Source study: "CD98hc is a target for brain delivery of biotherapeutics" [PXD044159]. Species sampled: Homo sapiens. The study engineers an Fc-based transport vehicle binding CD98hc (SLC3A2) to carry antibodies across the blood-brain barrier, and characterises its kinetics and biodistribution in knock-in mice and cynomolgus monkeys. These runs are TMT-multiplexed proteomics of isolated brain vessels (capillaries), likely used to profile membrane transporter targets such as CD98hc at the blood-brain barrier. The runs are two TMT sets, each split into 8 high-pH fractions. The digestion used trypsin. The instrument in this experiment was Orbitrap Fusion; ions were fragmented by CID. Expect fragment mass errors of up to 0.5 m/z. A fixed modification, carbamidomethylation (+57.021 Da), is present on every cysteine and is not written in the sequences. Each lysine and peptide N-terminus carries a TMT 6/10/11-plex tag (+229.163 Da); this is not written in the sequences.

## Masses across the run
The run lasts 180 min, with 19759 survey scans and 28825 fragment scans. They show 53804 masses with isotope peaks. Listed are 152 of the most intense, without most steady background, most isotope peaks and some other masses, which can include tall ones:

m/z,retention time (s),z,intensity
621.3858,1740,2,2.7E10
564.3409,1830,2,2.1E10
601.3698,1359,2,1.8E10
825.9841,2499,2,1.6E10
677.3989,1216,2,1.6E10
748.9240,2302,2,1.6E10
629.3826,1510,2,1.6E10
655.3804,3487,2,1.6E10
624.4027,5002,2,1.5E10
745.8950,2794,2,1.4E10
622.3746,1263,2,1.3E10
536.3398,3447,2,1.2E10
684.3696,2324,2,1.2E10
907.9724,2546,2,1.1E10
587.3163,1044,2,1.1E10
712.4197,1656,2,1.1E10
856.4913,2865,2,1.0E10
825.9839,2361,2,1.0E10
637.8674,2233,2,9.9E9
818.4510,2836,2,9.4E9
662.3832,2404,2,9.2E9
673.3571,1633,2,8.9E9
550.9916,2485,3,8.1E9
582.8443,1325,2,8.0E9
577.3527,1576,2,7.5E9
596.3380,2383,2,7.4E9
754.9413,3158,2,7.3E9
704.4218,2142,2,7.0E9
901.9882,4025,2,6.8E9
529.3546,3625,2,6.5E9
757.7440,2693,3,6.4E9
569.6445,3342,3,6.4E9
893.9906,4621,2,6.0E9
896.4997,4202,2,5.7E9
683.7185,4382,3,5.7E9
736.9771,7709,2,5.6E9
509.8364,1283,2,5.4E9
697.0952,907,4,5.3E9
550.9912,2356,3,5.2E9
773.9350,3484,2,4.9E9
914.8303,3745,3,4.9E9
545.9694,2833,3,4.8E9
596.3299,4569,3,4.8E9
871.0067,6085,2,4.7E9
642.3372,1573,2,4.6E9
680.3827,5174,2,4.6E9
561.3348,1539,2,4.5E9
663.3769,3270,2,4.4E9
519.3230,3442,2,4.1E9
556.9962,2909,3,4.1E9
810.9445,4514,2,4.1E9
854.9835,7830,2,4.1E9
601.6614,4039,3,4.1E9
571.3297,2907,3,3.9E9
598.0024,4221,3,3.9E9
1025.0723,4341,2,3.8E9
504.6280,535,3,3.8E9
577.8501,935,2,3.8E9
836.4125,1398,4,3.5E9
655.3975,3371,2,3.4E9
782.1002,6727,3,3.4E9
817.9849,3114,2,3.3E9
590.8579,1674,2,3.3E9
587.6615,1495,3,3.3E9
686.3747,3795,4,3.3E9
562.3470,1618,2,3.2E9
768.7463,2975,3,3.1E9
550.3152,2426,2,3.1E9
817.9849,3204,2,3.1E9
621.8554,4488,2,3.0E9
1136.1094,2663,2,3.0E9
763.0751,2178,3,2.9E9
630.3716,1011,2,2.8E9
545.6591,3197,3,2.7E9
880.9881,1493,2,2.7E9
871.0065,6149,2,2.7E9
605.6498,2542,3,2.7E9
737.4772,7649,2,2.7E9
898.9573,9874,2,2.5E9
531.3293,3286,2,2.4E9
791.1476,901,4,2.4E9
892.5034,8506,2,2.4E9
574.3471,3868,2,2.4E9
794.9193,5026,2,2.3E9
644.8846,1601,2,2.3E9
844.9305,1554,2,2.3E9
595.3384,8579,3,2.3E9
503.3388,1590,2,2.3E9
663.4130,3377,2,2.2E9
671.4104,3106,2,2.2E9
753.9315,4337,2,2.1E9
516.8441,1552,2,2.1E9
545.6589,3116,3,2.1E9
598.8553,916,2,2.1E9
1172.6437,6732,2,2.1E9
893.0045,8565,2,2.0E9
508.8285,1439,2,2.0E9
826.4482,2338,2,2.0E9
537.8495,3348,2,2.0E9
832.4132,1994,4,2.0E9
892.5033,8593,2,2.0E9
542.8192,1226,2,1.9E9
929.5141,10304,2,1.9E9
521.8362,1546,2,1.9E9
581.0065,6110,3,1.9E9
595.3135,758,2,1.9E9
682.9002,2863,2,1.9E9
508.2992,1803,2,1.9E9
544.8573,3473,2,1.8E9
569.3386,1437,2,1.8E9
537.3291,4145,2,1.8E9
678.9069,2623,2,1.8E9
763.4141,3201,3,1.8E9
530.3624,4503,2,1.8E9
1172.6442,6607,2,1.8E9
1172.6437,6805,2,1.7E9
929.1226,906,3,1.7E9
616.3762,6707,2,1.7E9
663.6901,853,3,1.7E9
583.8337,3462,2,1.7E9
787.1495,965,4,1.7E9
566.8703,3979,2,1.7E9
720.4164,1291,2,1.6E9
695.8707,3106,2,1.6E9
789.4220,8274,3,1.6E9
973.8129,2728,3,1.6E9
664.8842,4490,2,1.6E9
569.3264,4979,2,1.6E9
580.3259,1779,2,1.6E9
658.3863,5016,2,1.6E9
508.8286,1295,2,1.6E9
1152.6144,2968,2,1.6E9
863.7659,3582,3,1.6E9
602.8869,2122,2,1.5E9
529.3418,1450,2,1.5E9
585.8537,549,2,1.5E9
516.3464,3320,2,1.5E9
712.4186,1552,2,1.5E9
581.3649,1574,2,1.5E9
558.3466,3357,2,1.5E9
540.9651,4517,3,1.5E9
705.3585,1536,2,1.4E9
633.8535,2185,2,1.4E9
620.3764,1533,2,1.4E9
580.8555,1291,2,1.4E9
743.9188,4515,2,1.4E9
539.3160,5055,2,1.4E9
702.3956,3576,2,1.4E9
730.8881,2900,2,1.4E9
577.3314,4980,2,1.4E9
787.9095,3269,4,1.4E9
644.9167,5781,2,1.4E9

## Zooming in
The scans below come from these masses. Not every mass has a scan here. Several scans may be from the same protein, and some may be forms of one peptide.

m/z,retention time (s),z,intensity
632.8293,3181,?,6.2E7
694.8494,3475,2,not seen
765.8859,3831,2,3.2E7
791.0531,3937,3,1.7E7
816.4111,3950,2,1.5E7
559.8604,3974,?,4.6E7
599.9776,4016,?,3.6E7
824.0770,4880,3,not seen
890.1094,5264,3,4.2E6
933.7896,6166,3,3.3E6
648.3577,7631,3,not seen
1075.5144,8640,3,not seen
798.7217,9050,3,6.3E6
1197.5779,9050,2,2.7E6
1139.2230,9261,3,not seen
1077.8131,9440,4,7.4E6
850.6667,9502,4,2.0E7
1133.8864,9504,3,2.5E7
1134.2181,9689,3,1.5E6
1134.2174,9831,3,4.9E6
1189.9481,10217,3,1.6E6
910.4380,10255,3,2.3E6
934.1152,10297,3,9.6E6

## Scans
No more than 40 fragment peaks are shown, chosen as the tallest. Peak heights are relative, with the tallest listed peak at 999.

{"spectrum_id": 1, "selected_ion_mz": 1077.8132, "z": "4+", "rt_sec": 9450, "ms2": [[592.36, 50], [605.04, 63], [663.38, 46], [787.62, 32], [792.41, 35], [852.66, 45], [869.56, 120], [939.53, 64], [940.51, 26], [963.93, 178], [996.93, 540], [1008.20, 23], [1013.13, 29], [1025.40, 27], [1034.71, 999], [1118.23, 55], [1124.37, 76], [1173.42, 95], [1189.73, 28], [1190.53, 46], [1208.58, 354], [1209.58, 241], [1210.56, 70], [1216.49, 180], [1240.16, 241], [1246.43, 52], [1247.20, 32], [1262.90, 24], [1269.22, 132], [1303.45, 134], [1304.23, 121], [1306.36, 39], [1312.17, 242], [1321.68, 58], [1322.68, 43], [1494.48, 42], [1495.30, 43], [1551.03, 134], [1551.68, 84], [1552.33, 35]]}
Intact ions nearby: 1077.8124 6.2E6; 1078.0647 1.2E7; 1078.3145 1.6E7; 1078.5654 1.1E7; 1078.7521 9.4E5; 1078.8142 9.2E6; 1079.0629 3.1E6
Assignment: LGTIRPSSSVM(ox)NM(ox)HEIYTVLNPGEVLPTAFEASEK
Chance of being right: 0.90
Other possibilities: none
Ion assignments:
592.36: y3
605.04: y9(2+)
663.38: y4
792.41: y5
852.66: y14(2+)
939.53: y6
940.51: y6 isotope
996.93: b25(3+)
1008.20: b16(2+)
1189.73: b19(2+)
1190.53: y9-H2O
1208.58: y9
1209.58: y9 isotope
1246.43: b20(2+)
1303.45: b21(2+)
1321.68: y10
1322.68: y10 isotope
1494.48: b25(2+)
1551.03: b26(2+)

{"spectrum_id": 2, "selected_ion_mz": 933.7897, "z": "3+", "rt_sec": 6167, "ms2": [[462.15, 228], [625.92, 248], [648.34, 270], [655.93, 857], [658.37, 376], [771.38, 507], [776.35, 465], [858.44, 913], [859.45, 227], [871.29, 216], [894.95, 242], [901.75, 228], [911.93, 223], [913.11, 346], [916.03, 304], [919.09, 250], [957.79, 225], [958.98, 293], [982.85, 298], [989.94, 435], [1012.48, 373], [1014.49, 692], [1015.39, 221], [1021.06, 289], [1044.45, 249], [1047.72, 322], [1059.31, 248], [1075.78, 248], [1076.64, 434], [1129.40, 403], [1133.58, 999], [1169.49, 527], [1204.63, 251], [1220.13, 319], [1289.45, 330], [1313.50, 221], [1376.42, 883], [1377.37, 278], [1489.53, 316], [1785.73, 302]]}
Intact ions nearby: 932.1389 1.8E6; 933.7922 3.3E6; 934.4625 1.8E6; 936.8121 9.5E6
Assignment: MTPVLSPQNLLSCDTHQQQGCR
Chance of being right: 0.99
Other possibilities: none
Ion assignments:
462.15: b2
648.34: y5
655.93: b10(2+)
658.37: b4
771.38: b5
776.35: y6
858.44: b6
859.45: b6 isotope
913.11: y7
1012.48: b16(2+)
1014.49: y8
1015.39: y8 isotope
1076.64: b17(2+)
1129.40: y9
1169.49: y20(2+)
1204.63: b19(2+)
1220.13: y21(2+)
1289.45: y10
1313.50: b21(2+)
1376.42: y11
1377.37: y11 isotope
1489.53: y12
1785.73: b14

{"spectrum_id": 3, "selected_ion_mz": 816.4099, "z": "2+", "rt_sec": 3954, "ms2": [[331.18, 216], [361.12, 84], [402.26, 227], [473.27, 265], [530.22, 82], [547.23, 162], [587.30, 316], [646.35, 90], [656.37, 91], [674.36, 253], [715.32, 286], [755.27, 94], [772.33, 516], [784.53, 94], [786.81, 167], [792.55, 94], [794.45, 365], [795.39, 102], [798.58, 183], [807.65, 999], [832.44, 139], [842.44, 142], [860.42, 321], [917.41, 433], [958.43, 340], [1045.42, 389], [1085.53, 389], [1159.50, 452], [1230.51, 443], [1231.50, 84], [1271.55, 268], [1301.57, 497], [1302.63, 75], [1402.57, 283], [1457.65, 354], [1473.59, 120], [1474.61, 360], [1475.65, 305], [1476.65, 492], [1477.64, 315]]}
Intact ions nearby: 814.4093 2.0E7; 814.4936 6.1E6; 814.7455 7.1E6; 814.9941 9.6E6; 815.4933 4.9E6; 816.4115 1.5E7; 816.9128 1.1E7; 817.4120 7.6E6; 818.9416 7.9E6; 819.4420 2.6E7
Assignment: TAANSWGPAWGER
Chance of being right: 0.99
Other possibilities: none
Ion assignments:
331.18: b1
361.12: y3
402.26: b2
473.27: b3
530.22: y4-NH3
547.23: y4
587.30: b4
646.35: a5
656.37: b5-H2O
674.36: b5
715.32: y6
755.27: y7-NH3
772.33: y7
807.65: p-H2O(2+)
832.44: a6
842.44: b6-H2O
860.42: b6
917.41: b7
958.43: y8
1045.42: y9
1085.53: b9
1159.50: y10
1230.51: y11
1231.50: y11 isotope
1271.55: b10
1301.57: y12
1302.63: y12 isotope
1457.65: b12

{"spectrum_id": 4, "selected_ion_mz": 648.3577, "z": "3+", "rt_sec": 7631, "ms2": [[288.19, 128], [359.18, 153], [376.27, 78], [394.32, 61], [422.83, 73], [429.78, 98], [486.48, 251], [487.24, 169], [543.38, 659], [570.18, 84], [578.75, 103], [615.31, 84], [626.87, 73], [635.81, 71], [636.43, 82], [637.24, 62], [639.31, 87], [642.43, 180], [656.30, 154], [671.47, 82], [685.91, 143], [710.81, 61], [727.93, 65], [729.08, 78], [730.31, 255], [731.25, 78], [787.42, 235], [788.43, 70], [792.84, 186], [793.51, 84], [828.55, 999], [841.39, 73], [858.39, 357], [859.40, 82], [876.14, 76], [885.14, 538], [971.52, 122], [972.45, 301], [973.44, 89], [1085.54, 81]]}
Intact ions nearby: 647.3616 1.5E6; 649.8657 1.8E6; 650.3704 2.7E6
Assignment: ALELMGQLQDQQALR
Chance of being right: 0.99
Other possibilities: none
Ion assignments:
288.19: y2
359.18: y3
394.32: b5(2+)
422.83: b6(2+)
429.78: y7(2+)
543.38: b8(2+) or b3
578.75: y10(2+)
615.31: y5
642.43: p-H2O(3+)
656.30: b4
729.08: b11(2+)
730.31: y6
731.25: y6 isotope
787.42: b5
788.43: b5 isotope
792.84: b12(2+)
828.55: b13(2+)
841.39: y7-NH3
858.39: y7
859.40: y7 isotope
876.14: b14-H2O(2+)
885.14: b14(2+)
971.52: y8
972.45: b7
973.44: b7 isotope
1085.54: b8

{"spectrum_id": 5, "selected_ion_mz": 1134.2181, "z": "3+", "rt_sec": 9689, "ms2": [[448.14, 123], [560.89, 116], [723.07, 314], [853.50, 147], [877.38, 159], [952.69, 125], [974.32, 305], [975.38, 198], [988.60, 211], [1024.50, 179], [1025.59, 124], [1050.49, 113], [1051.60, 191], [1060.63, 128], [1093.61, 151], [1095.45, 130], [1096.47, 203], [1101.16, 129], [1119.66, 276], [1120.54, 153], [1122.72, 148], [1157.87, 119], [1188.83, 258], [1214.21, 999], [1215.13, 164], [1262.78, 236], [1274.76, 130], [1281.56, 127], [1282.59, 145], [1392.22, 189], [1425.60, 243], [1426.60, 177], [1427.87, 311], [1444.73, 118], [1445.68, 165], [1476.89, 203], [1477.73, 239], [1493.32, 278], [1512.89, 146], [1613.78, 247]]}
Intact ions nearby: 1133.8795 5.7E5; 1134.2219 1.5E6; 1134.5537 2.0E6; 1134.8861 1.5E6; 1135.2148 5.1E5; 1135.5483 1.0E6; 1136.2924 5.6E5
Assignment: WPNLIHEPLDQGNCAGSWAFSTAAVASDR isolated at M+1
Chance of being right: 0.40
Other possibilities: WPNLIHEPLDQGN(deam)CAGSWAFSTAAVASDR, 0.20; WPNLIHEPLDQ(deam)GNCAGSWAFSTAAVASDR, 0.20
Ion assignments (top candidate):
448.14: y4
723.07: b10(2+)
853.50: b5
877.38: y9
952.69: b14(2+)
1024.50: y10
1025.59: y10 isotope
1095.45: y11
1119.66: b7
1120.54: b7 isotope
1188.83: b19(2+)
1281.56: y12
1425.60: y14
1426.60: y14 isotope
1444.73: b10
1476.89: b25(2+)

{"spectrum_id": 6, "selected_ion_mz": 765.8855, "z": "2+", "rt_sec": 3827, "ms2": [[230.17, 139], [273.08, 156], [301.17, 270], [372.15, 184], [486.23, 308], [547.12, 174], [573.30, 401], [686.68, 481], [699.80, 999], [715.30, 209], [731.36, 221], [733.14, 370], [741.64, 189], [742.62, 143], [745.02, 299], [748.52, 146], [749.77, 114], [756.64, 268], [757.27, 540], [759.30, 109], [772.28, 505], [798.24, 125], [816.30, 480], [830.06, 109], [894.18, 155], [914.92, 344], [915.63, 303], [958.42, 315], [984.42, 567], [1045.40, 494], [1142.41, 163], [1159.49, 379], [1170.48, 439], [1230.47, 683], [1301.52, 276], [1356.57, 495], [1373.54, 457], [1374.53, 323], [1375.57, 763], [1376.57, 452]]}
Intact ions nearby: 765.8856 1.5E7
Compared with scan 3, the neutral mass is about 101.05 Da lighter. The peaks in common include that scan's y4, y6, y7, y8, y9, y10 and y11. Moved by the same mass: scan 3's b2 to 301.17 (b1 here), b3 to 372.15 (b2 here), b4 to 486.23 (b3 here), b5 to 573.30 (b4 here), b6 to 759.30 (b5 here).
Assignment: AANSWGPAWGER
Chance of being right: 0.99
Other possibilities: none
Ion assignments:
273.08: a1
301.17: b1
372.15: b2
486.23: b3
547.12: y4
573.30: b4
715.30: y6
731.36: a5
757.27: p-H2O(2+)
759.30: b5
772.28: y7
798.24: b6-H2O
816.30: b6
958.42: y8
984.42: b8
1045.40: y9
1142.41: y10-NH3
1159.49: y10
1170.48: b9
1230.47: y11
1356.57: b11

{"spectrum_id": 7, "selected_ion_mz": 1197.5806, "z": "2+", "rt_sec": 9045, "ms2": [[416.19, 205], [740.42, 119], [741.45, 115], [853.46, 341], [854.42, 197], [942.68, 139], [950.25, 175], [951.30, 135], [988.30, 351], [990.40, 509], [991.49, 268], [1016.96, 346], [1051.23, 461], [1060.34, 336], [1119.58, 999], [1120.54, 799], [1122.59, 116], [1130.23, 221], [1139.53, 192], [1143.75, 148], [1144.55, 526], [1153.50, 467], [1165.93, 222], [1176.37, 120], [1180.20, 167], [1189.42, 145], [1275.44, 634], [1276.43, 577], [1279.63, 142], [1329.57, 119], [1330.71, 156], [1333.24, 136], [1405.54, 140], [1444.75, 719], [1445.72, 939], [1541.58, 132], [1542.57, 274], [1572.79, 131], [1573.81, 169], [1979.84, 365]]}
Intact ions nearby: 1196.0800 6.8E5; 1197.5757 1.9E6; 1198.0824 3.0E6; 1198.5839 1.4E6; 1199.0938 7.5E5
Assignment: WPNLIHEPLDQGNCAGSWA
Chance of being right: 0.99
Other possibilities: none
Ion assignments:
416.19: b1
740.42: b4
853.46: b5
854.42: b5 isotope
950.25: y9
951.30: y9 isotope
990.40: b6 or y18(2+)
1016.96: b16(2+)
1119.58: b7
1120.54: b7 isotope
1153.50: b18(2+)
1189.42: p-NH3(2+)
1275.44: y12
1276.43: y12 isotope
1329.57: b9
1444.75: b10
1541.58: y14
1572.79: b11

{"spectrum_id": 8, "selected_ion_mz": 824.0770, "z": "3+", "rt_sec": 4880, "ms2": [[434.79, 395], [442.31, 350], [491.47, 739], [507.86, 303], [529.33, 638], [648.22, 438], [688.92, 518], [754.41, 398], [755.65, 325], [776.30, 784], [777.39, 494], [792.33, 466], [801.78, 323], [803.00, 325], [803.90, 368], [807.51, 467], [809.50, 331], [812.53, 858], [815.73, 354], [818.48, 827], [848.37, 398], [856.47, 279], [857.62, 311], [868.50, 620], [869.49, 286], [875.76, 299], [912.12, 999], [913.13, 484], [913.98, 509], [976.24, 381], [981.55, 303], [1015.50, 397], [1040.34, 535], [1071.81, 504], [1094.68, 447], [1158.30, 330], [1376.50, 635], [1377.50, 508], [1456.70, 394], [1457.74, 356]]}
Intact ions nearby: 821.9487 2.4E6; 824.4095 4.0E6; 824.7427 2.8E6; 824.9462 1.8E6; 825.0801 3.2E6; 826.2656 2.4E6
Against scan 2, this peptide measures about 329.14 Da lighter. The peaks in common include scan 2's y5, y6 and y11. Moved by the same mass, divided by the ion's charge: that scan's b5 to 442.31 (b2 here), b6 to 529.33 (b3 here), b14 to 1456.70 (b11 here), b16(2+) to 848.37 (b13(2+) here), b17(2+) to 912.12 (b14(2+) here).
Assignment: VLSPQNLLSCDTHQQQGCR
Chance of being right: 0.99
Other possibilities: none
Ion assignments:
442.31: b2
507.86: y8(2+)
529.33: b3
648.22: y5
688.92: y11(2+)
754.41: b5
776.30: y6
777.39: y6 isotope
801.78: y13(2+)
848.37: b13(2+)
868.50: b6
869.49: b6 isotope
912.12: b14(2+)
976.24: b15(2+)
981.55: b7
1040.34: b16(2+)
1071.81: y18(2+)
1094.68: b8
1376.50: y11
1377.50: y11 isotope
1456.70: b11
1457.74: b11 isotope

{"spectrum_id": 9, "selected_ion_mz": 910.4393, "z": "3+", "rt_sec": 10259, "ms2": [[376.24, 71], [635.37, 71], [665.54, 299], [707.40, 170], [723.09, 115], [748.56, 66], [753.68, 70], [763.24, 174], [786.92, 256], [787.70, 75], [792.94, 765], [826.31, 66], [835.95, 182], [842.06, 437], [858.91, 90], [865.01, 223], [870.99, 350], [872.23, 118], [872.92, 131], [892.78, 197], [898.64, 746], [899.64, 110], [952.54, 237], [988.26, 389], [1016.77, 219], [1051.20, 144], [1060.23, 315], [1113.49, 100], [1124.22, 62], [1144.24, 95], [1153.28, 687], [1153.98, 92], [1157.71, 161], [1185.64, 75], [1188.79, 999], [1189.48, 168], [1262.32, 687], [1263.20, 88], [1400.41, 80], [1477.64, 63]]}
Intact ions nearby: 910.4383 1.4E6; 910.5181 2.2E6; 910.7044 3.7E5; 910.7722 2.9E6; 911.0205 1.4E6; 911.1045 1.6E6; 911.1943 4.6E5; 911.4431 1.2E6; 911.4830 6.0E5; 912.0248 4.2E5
Assignment: WPNLIHEPLDQGNCAGSWAFST
Chance of being right: 0.99
Other possibilities: none
Ion assignments:
665.54: b9(2+)
723.09: b10(2+)
748.56: y14-H2O(2+)
786.92: b11(2+)
826.31: y8
872.92: b13(2+)
952.54: b14(2+)
988.26: b15(2+)
1016.77: b16(2+)
1051.20: b17-H2O(2+)
1060.23: b17(2+)
1144.24: b18-H2O(2+)
1153.28: b18(2+)
1157.71: y21(2+)
1188.79: b19(2+)
1262.32: b20(2+)
1400.41: y13

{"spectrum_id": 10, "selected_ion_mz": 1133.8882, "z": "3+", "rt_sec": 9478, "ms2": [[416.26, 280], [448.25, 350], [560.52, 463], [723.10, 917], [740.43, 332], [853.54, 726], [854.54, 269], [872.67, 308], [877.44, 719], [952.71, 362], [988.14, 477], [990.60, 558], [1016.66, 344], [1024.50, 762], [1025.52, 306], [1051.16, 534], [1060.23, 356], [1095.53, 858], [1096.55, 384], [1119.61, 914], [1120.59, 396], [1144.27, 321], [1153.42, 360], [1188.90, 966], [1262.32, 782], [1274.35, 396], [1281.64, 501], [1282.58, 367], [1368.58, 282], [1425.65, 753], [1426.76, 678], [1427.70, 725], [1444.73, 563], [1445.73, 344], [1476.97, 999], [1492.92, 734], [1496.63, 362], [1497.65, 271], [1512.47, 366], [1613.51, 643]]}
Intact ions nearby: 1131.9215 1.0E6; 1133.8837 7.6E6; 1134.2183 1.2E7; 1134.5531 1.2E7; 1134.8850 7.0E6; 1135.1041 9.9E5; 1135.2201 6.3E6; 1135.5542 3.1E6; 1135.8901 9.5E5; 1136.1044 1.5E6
Relative to scan 9, the neutral mass is about 670.35 Da heavier. The peaks in common include scan 9's b13(2+), b14(2+), b15(2+), b16(2+), b17(2+), b18(2+), b19(2+) and b20(2+). Moved by the same mass, divided by the ion's charge: that scan's y8 to 1496.63 (y15 here), y21(2+) to 1492.92 (y28(2+) here).
Assignment: WPNLIHEPLDQGNCAGSWAFSTAAVASDR
Chance of being right: 0.99
Other possibilities: none
Ion assignments:
416.26: b1
448.25: y4
560.52: b7(2+)
723.10: b10(2+)
740.43: b4
853.54: b5
854.54: b5 isotope
872.67: b13(2+)
877.44: y9
952.71: b14(2+)
988.14: b15(2+)
990.60: b6
1016.66: b16(2+)
1024.50: y10
1025.52: y10 isotope
1060.23: b17(2+)
1095.53: y11
1096.55: y11 isotope
1119.61: b7
1120.59: b7 isotope
1153.42: b18(2+)
1188.90: b19(2+)
1262.32: b20(2+)
1274.35: y24(2+)
1281.64: y12
1282.58: y12 isotope
1368.58: y13
1425.65: y14
1426.76: y14 isotope
1444.73: b10
1445.73: b10 isotope
1476.97: b25(2+)
1492.92: y28(2+)
1496.63: y15
1497.65: y15 isotope
1512.47: b26(2+)
1613.51: b28(2+)

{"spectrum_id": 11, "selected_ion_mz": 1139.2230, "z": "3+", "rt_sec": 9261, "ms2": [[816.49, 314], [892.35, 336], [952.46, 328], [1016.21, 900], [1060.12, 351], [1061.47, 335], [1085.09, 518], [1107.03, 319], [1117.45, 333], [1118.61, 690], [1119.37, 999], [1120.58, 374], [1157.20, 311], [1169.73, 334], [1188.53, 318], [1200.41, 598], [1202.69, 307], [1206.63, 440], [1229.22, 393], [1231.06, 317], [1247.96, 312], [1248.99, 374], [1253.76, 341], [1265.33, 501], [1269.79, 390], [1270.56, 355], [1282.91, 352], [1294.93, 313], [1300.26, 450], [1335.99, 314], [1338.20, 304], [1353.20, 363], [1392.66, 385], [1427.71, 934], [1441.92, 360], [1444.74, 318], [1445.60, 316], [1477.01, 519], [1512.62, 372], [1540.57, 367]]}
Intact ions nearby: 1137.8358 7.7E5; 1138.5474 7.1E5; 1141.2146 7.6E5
Assignment: no reliable match

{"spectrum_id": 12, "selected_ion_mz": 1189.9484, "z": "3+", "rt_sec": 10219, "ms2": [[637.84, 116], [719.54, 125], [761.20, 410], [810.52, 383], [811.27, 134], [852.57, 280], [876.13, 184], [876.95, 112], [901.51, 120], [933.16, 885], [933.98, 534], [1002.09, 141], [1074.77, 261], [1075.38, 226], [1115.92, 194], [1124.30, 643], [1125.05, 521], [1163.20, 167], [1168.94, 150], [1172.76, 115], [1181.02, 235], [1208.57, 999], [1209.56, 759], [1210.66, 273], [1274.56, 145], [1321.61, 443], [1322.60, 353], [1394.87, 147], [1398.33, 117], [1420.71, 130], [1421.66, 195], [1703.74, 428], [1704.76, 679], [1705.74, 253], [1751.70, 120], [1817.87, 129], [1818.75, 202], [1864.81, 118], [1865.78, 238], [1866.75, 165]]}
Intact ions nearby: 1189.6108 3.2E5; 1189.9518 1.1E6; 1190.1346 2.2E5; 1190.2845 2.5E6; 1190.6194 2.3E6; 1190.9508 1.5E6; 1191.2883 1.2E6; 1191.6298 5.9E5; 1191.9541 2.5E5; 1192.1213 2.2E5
Assignment: SSVMNM(ox)HEIYTVLNPGEVLPTAFEASEK
Chance of being right: 0.45
Other possibilities: SSVM(ox)NMHEIYTVLNPGEVLPTAFEASEK, 0.40
Ion assignments (top candidate):
637.84: b9(2+)
719.54: b10(2+)
852.57: y14(2+)
876.13: b13(2+)
933.16: b14(2+)
1074.77: b17(2+)
1124.30: b18(2+)
1181.02: b19(2+)
1208.57: y9
1209.56: y9 isotope
1274.56: b9
1321.61: y10
1322.60: y10 isotope
1420.71: y11
1703.74: y14
1817.87: y15
1864.81: b14

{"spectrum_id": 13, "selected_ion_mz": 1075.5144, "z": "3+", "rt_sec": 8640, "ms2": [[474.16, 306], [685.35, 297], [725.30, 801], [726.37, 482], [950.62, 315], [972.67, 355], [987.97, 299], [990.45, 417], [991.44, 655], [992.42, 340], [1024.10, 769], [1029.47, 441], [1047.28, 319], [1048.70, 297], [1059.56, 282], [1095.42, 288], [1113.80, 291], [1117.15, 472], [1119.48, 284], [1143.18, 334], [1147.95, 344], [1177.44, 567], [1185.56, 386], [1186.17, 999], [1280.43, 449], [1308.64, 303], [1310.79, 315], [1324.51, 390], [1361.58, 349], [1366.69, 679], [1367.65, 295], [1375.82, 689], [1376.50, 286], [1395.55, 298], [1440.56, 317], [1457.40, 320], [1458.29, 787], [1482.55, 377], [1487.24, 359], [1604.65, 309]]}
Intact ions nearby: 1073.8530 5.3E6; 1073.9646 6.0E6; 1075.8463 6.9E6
Assignment: AINQGNYGWQAGN(deam)HSAFWGMTLDEGIR isolated at M+1
Chance of being right: 0.70
Other possibilities: AIN(deam)QGNYGWQAGNHSAFWGMTLDEGIR isolated at M+1, 0.05; AINQGN(deam)YGWQAGNHSAFWGMTLDEGIR isolated at M+1, 0.05
Ion assignments (top candidate):
474.16: y4
685.35: a5
950.62: b16(2+)
990.45: b7
991.44: y9
992.42: y9 isotope
1024.10: b17(2+)
1029.47: b8-H2O
1117.15: b18(2+)
1177.44: y10
1324.51: y11
1361.58: b10
1366.69: b23-H2O(2+)
1375.82: b23(2+)
1395.55: y12
1440.56: b24(2+)
1482.55: y13
1604.65: b13

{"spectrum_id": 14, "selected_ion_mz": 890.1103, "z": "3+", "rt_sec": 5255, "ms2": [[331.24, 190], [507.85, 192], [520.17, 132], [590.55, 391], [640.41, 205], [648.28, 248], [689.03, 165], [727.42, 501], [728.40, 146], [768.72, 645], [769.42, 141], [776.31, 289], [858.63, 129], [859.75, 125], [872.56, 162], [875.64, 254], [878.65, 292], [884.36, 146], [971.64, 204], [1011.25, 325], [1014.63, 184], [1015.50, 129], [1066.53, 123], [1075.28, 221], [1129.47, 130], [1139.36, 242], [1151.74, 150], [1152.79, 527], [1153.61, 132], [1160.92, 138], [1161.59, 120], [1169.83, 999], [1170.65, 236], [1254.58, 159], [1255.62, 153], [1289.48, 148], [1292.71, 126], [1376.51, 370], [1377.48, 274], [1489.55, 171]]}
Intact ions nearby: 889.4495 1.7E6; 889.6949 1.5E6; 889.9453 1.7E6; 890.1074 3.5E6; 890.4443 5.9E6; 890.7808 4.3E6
Relative to scan 2, this peptide measures about 131.04 Da lighter. Recurring here: that scan's y5, y6, y9, y10, y11, y12 and y20(2+). Moved by the same mass, divided by the ion's charge: that scan's b2 to 331.24 (b1 here), b5 to 640.41 (b4 here), b6 to 727.42 (b5 here), b10(2+) to 590.55 (b9(2+) here), b17(2+) to 1011.25 (b16(2+) here).
Assignment: TPVLSPQNLLSCDTHQQQGCR
Chance of being right: 0.99
Other possibilities: none
Ion assignments:
331.24: b1
507.85: y8(2+)
520.17: y4
590.55: b9(2+)
640.41: b4
648.28: y5
689.03: y11(2+)
727.42: b5
728.40: b5 isotope
776.31: y6
878.65: b14(2+)
884.36: p-H2O(3+)
971.64: y16(2+)
1011.25: b16(2+)
1075.28: b17(2+)
1129.47: y9
1139.36: b18(2+)
1169.83: y20(2+)
1289.48: y10
1292.71: b10
1376.51: y11
1377.48: y11 isotope
1489.55: y12

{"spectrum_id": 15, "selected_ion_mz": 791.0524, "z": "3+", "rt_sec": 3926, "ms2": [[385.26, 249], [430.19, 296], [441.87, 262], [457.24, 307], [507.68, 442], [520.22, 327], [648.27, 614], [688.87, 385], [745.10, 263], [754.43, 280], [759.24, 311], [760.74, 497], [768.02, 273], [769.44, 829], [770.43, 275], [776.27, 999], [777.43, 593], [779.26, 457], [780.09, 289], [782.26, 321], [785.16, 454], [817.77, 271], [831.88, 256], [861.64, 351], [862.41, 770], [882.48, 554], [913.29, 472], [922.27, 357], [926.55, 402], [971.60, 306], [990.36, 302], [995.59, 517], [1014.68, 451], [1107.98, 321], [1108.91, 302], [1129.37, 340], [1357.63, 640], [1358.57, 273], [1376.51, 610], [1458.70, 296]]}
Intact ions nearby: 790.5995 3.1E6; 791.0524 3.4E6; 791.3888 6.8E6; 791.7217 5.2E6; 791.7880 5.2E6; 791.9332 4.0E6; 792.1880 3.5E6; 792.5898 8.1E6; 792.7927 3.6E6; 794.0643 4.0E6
Against scan 8, the neutral mass is about 99.07 Da lighter. Shared peaks include scan 8's y5, y6, y8(2+), y11 and y11(2+). Moved by the same mass: scan 8's b3 to 430.19 (b2 here), b6 to 769.44 (b5 here), b7 to 882.48 (b6 here), b8 to 995.59 (b7 here), b11 to 1357.63 (b10 here).
Assignment: LSPQNLLSCDTHQQQGCR
Chance of being right: 0.99
Other possibilities: none
Ion assignments:
385.26: b5(2+)
430.19: b2
441.87: b6(2+)
457.24: y7(2+)
507.68: y8(2+)
520.22: y4
648.27: y5
688.87: y11(2+)
745.10: y12(2+)
769.44: b5
770.43: b5 isotope
776.27: y6
777.43: y6 isotope
785.16: p-H2O(3+)
862.41: b13(2+)
882.48: b6
913.29: y7
926.55: b14(2+)
971.60: y16(2+)
990.36: b15(2+)
995.59: b7
1014.68: y17(2+)
1129.37: y9
1357.63: b10
1358.57: b10 isotope
1376.51: y11
1458.70: b11

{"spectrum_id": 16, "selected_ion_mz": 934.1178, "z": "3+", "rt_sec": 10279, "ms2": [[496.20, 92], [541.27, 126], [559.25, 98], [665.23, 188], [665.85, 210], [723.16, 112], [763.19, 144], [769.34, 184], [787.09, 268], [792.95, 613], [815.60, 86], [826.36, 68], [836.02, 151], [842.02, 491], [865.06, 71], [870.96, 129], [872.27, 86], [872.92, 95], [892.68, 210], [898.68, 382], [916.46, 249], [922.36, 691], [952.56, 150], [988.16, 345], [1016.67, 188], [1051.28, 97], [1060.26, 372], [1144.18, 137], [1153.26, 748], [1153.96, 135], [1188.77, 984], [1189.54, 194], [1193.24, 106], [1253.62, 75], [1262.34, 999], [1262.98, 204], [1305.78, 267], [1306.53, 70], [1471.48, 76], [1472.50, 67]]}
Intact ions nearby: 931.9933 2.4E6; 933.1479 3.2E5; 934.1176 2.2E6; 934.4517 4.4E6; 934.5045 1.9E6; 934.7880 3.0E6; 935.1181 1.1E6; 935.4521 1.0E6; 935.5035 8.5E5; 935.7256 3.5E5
Against scan 9, the neutral mass is about 71.04 Da heavier. The peaks in common include that scan's b13(2+), b14(2+), b15(2+), b16(2+), b17(2+), b18(2+), b19(2+) and b20(2+). Moved by the same mass, divided by the ion's charge: scan 9's y13 to 1471.48 (y14 here), y21(2+) to 1193.24 (y22(2+) here).
Assignment: WPNLIHEPLDQGNCAGSWAFSTA
Chance of being right: 0.99
Other possibilities: none
Ion assignments:
496.20: y5
665.85: b9(2+)
723.16: b10(2+)
769.34: y7
787.09: b11(2+)
815.60: b12(2+)
826.36: y8
872.92: b13(2+)
952.56: b14(2+)
988.16: b15(2+)
1016.67: b16(2+)
1051.28: b17-H2O(2+)
1060.26: b17(2+)
1153.26: b18(2+)
1188.77: b19(2+)
1193.24: y22(2+)
1262.34: b20(2+)
1305.78: b21(2+)
1471.48: y14
1472.50: y14 isotope

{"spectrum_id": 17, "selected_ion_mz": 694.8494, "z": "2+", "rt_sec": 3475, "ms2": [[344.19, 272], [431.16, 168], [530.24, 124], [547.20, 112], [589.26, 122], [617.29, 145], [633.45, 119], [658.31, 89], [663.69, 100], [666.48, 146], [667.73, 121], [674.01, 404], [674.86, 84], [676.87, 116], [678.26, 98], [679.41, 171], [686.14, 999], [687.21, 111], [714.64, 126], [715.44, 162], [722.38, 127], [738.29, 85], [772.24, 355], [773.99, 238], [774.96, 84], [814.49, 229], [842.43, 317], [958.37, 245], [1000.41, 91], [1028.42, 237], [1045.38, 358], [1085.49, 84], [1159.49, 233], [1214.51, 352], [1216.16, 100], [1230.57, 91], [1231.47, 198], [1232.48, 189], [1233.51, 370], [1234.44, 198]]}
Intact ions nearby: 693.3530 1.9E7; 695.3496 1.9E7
Compared with scan 6, this peptide measures about 142.07 Da lighter. Recurring here: scan 6's y4, y7, y8 and y9. Shifted by that mass: that scan's b3 to 344.19 (b1 here), b4 to 431.16 (b2 here), b5 to 617.29 (b3 here), b8 to 842.43 (b6 here), b9 to 1028.42 (b7 here).
Assignment: NSWGPAWGER
Chance of being right: 0.99
Other possibilities: none
Ion assignments:
344.19: b1
431.16: b2
530.24: y4-NH3
547.20: y4
589.26: a3
617.29: b3
686.14: p-H2O(2+)
772.24: y7
842.43: b6
958.37: y8
1000.41: a7
1028.42: b7
1045.38: y9
1085.49: b8
1214.51: b9

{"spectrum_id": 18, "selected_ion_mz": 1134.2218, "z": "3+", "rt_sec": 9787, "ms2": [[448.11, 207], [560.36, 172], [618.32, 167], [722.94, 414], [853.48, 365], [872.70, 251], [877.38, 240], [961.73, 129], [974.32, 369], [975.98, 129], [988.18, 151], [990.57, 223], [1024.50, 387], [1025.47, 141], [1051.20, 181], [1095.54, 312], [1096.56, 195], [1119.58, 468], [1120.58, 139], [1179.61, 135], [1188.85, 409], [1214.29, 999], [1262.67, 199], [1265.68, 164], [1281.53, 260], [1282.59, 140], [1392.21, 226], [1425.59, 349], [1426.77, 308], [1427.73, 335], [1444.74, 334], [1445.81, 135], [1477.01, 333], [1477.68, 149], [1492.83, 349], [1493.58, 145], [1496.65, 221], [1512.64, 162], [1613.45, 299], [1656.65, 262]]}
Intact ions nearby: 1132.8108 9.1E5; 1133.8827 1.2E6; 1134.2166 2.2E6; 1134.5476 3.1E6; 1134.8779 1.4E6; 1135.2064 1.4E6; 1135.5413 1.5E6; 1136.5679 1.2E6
Assignment: WPNLIHEPLDQGNCAGSWAFSTAAVASDR isolated at M+1
Chance of being right: 0.45
Other possibilities: WPNLIHEPLDQGN(deam)CAGSWAFSTAAVASDR, 0.35; WPNLIHEPLDQ(deam)GNCAGSWAFSTAAVASDR, 0.10
Ion assignments (top candidate):
448.11: y4
560.36: b7(2+)
618.32: y6
722.94: b10(2+)
853.48: b5
872.70: b13(2+)
877.38: y9
988.18: b15(2+)
990.57: b6
1024.50: y10
1025.47: y10 isotope
1051.20: b17-H2O(2+)
1095.54: y11
1096.56: y11 isotope
1119.58: b7
1120.58: b7 isotope
1179.61: b19-H2O(2+)
1188.85: b19(2+)
1281.53: y12
1282.59: y12 isotope
1425.59: y14
1426.77: y14 isotope
1444.74: b10
1445.81: b10 isotope
1477.01: b25(2+)
1492.83: y28(2+)
1496.65: y15
1512.64: b26(2+)
1613.45: b28(2+)
1656.65: y16

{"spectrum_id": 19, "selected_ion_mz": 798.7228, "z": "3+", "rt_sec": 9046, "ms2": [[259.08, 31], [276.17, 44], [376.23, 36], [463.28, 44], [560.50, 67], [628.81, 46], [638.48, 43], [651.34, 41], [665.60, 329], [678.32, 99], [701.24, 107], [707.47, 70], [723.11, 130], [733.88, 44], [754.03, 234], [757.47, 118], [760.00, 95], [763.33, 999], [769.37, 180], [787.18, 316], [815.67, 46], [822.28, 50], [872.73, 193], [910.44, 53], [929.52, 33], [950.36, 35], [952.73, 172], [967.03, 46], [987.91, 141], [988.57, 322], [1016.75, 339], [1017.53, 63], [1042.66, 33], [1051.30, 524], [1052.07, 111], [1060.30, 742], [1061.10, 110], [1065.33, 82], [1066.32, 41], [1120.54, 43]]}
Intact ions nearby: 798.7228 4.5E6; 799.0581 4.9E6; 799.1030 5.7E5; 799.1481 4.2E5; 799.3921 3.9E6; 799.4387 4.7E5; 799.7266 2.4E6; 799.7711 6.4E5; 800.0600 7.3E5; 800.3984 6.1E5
Compared with scan 9, the neutral mass is about 335.15 Da lighter. Recurring here: that scan's b9(2+), b10(2+), b11(2+), b13(2+), b14(2+), b15(2+), b16(2+) and b17(2+). Moved by the same mass: scan 9's y13 to 1065.33 (y10 here).
Assignment: WPNLIHEPLDQGNCAGSWA
Chance of being right: 0.99
Other possibilities: none
Ion assignments:
276.17: y2
560.50: b7(2+)
651.34: y6
665.60: b9(2+)
723.11: b10(2+)
787.18: b11(2+)
815.67: b12(2+)
822.28: y8
872.73: b13(2+)
950.36: y9
952.73: b14(2+)
987.91: b15(2+)
1016.75: b16(2+)
1051.30: b17-H2O(2+)
1060.30: b17(2+)
1065.33: y10
1066.32: y10 isotope

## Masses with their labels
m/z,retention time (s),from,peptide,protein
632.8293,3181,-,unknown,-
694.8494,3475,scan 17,NSWGPAWGER,TINAGL1
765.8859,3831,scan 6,AANSWGPAWGER,TINAGL1
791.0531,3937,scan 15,LSPQNLLSCDTHQQQGCR,TINAGL1
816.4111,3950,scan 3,TAANSWGPAWGER,TINAGL1
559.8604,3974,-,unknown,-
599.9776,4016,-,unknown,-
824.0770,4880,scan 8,VLSPQNLLSCDTHQQQGCR,TINAGL1
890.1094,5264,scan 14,TPVLSPQNLLSCDTHQQQGCR,TINAGL1
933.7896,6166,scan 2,MTPVLSPQNLLSCDTHQQQGCR,TINAGL1
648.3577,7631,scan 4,ALELMGQLQDQQALR,HIP1R
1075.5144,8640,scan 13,AINQGNYGWQAGN(deam)HSAFWGMTLDEGIR isolated at M+1 (uncertain),TINAGL1
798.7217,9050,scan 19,WPNLIHEPLDQGNCAGSWA,TINAGL1
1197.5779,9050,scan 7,WPNLIHEPLDQGNCAGSWA,TINAGL1
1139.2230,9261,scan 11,unknown,-
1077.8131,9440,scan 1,LGTIRPSSSVM(ox)NM(ox)HEIYTVLNPGEVLPTAFEASEK,TINAGL1
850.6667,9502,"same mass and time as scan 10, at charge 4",WPNLIHEPLDQGNCAGSWAFSTAAVASDR,TINAGL1
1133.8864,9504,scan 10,WPNLIHEPLDQGNCAGSWAFSTAAVASDR,TINAGL1
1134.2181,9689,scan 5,WPNLIHEPLDQGNCAGSWAFSTAAVASDR isolated at M+1 (only a guess),"TINAGL1, if the peptide is right"
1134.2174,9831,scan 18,WPNLIHEPLDQGNCAGSWAFSTAAVASDR isolated at M+1 (modification uncertain),TINAGL1
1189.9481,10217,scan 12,SSVMNM(ox)HEIYTVLNPGEVLPTAFEASEK (site uncertain),TINAGL1
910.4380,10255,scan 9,WPNLIHEPLDQGNCAGSWAFST,TINAGL1
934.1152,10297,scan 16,WPNLIHEPLDQGNCAGSWAFSTA,TINAGL1

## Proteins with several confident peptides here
- Scans 1, 2, 3, 6, 7, 8, 9, 10, 12, 13, 14, 15, 16, 17, 18 and 19: 14 peptides of Tubulointerstitial nephritis antigen-like (TINAGL1, Q9GZM7). These scans cover residues 149-175, 178-241, 250-271 and 422-434 of its 467 residues. Scan 5 may belong here too.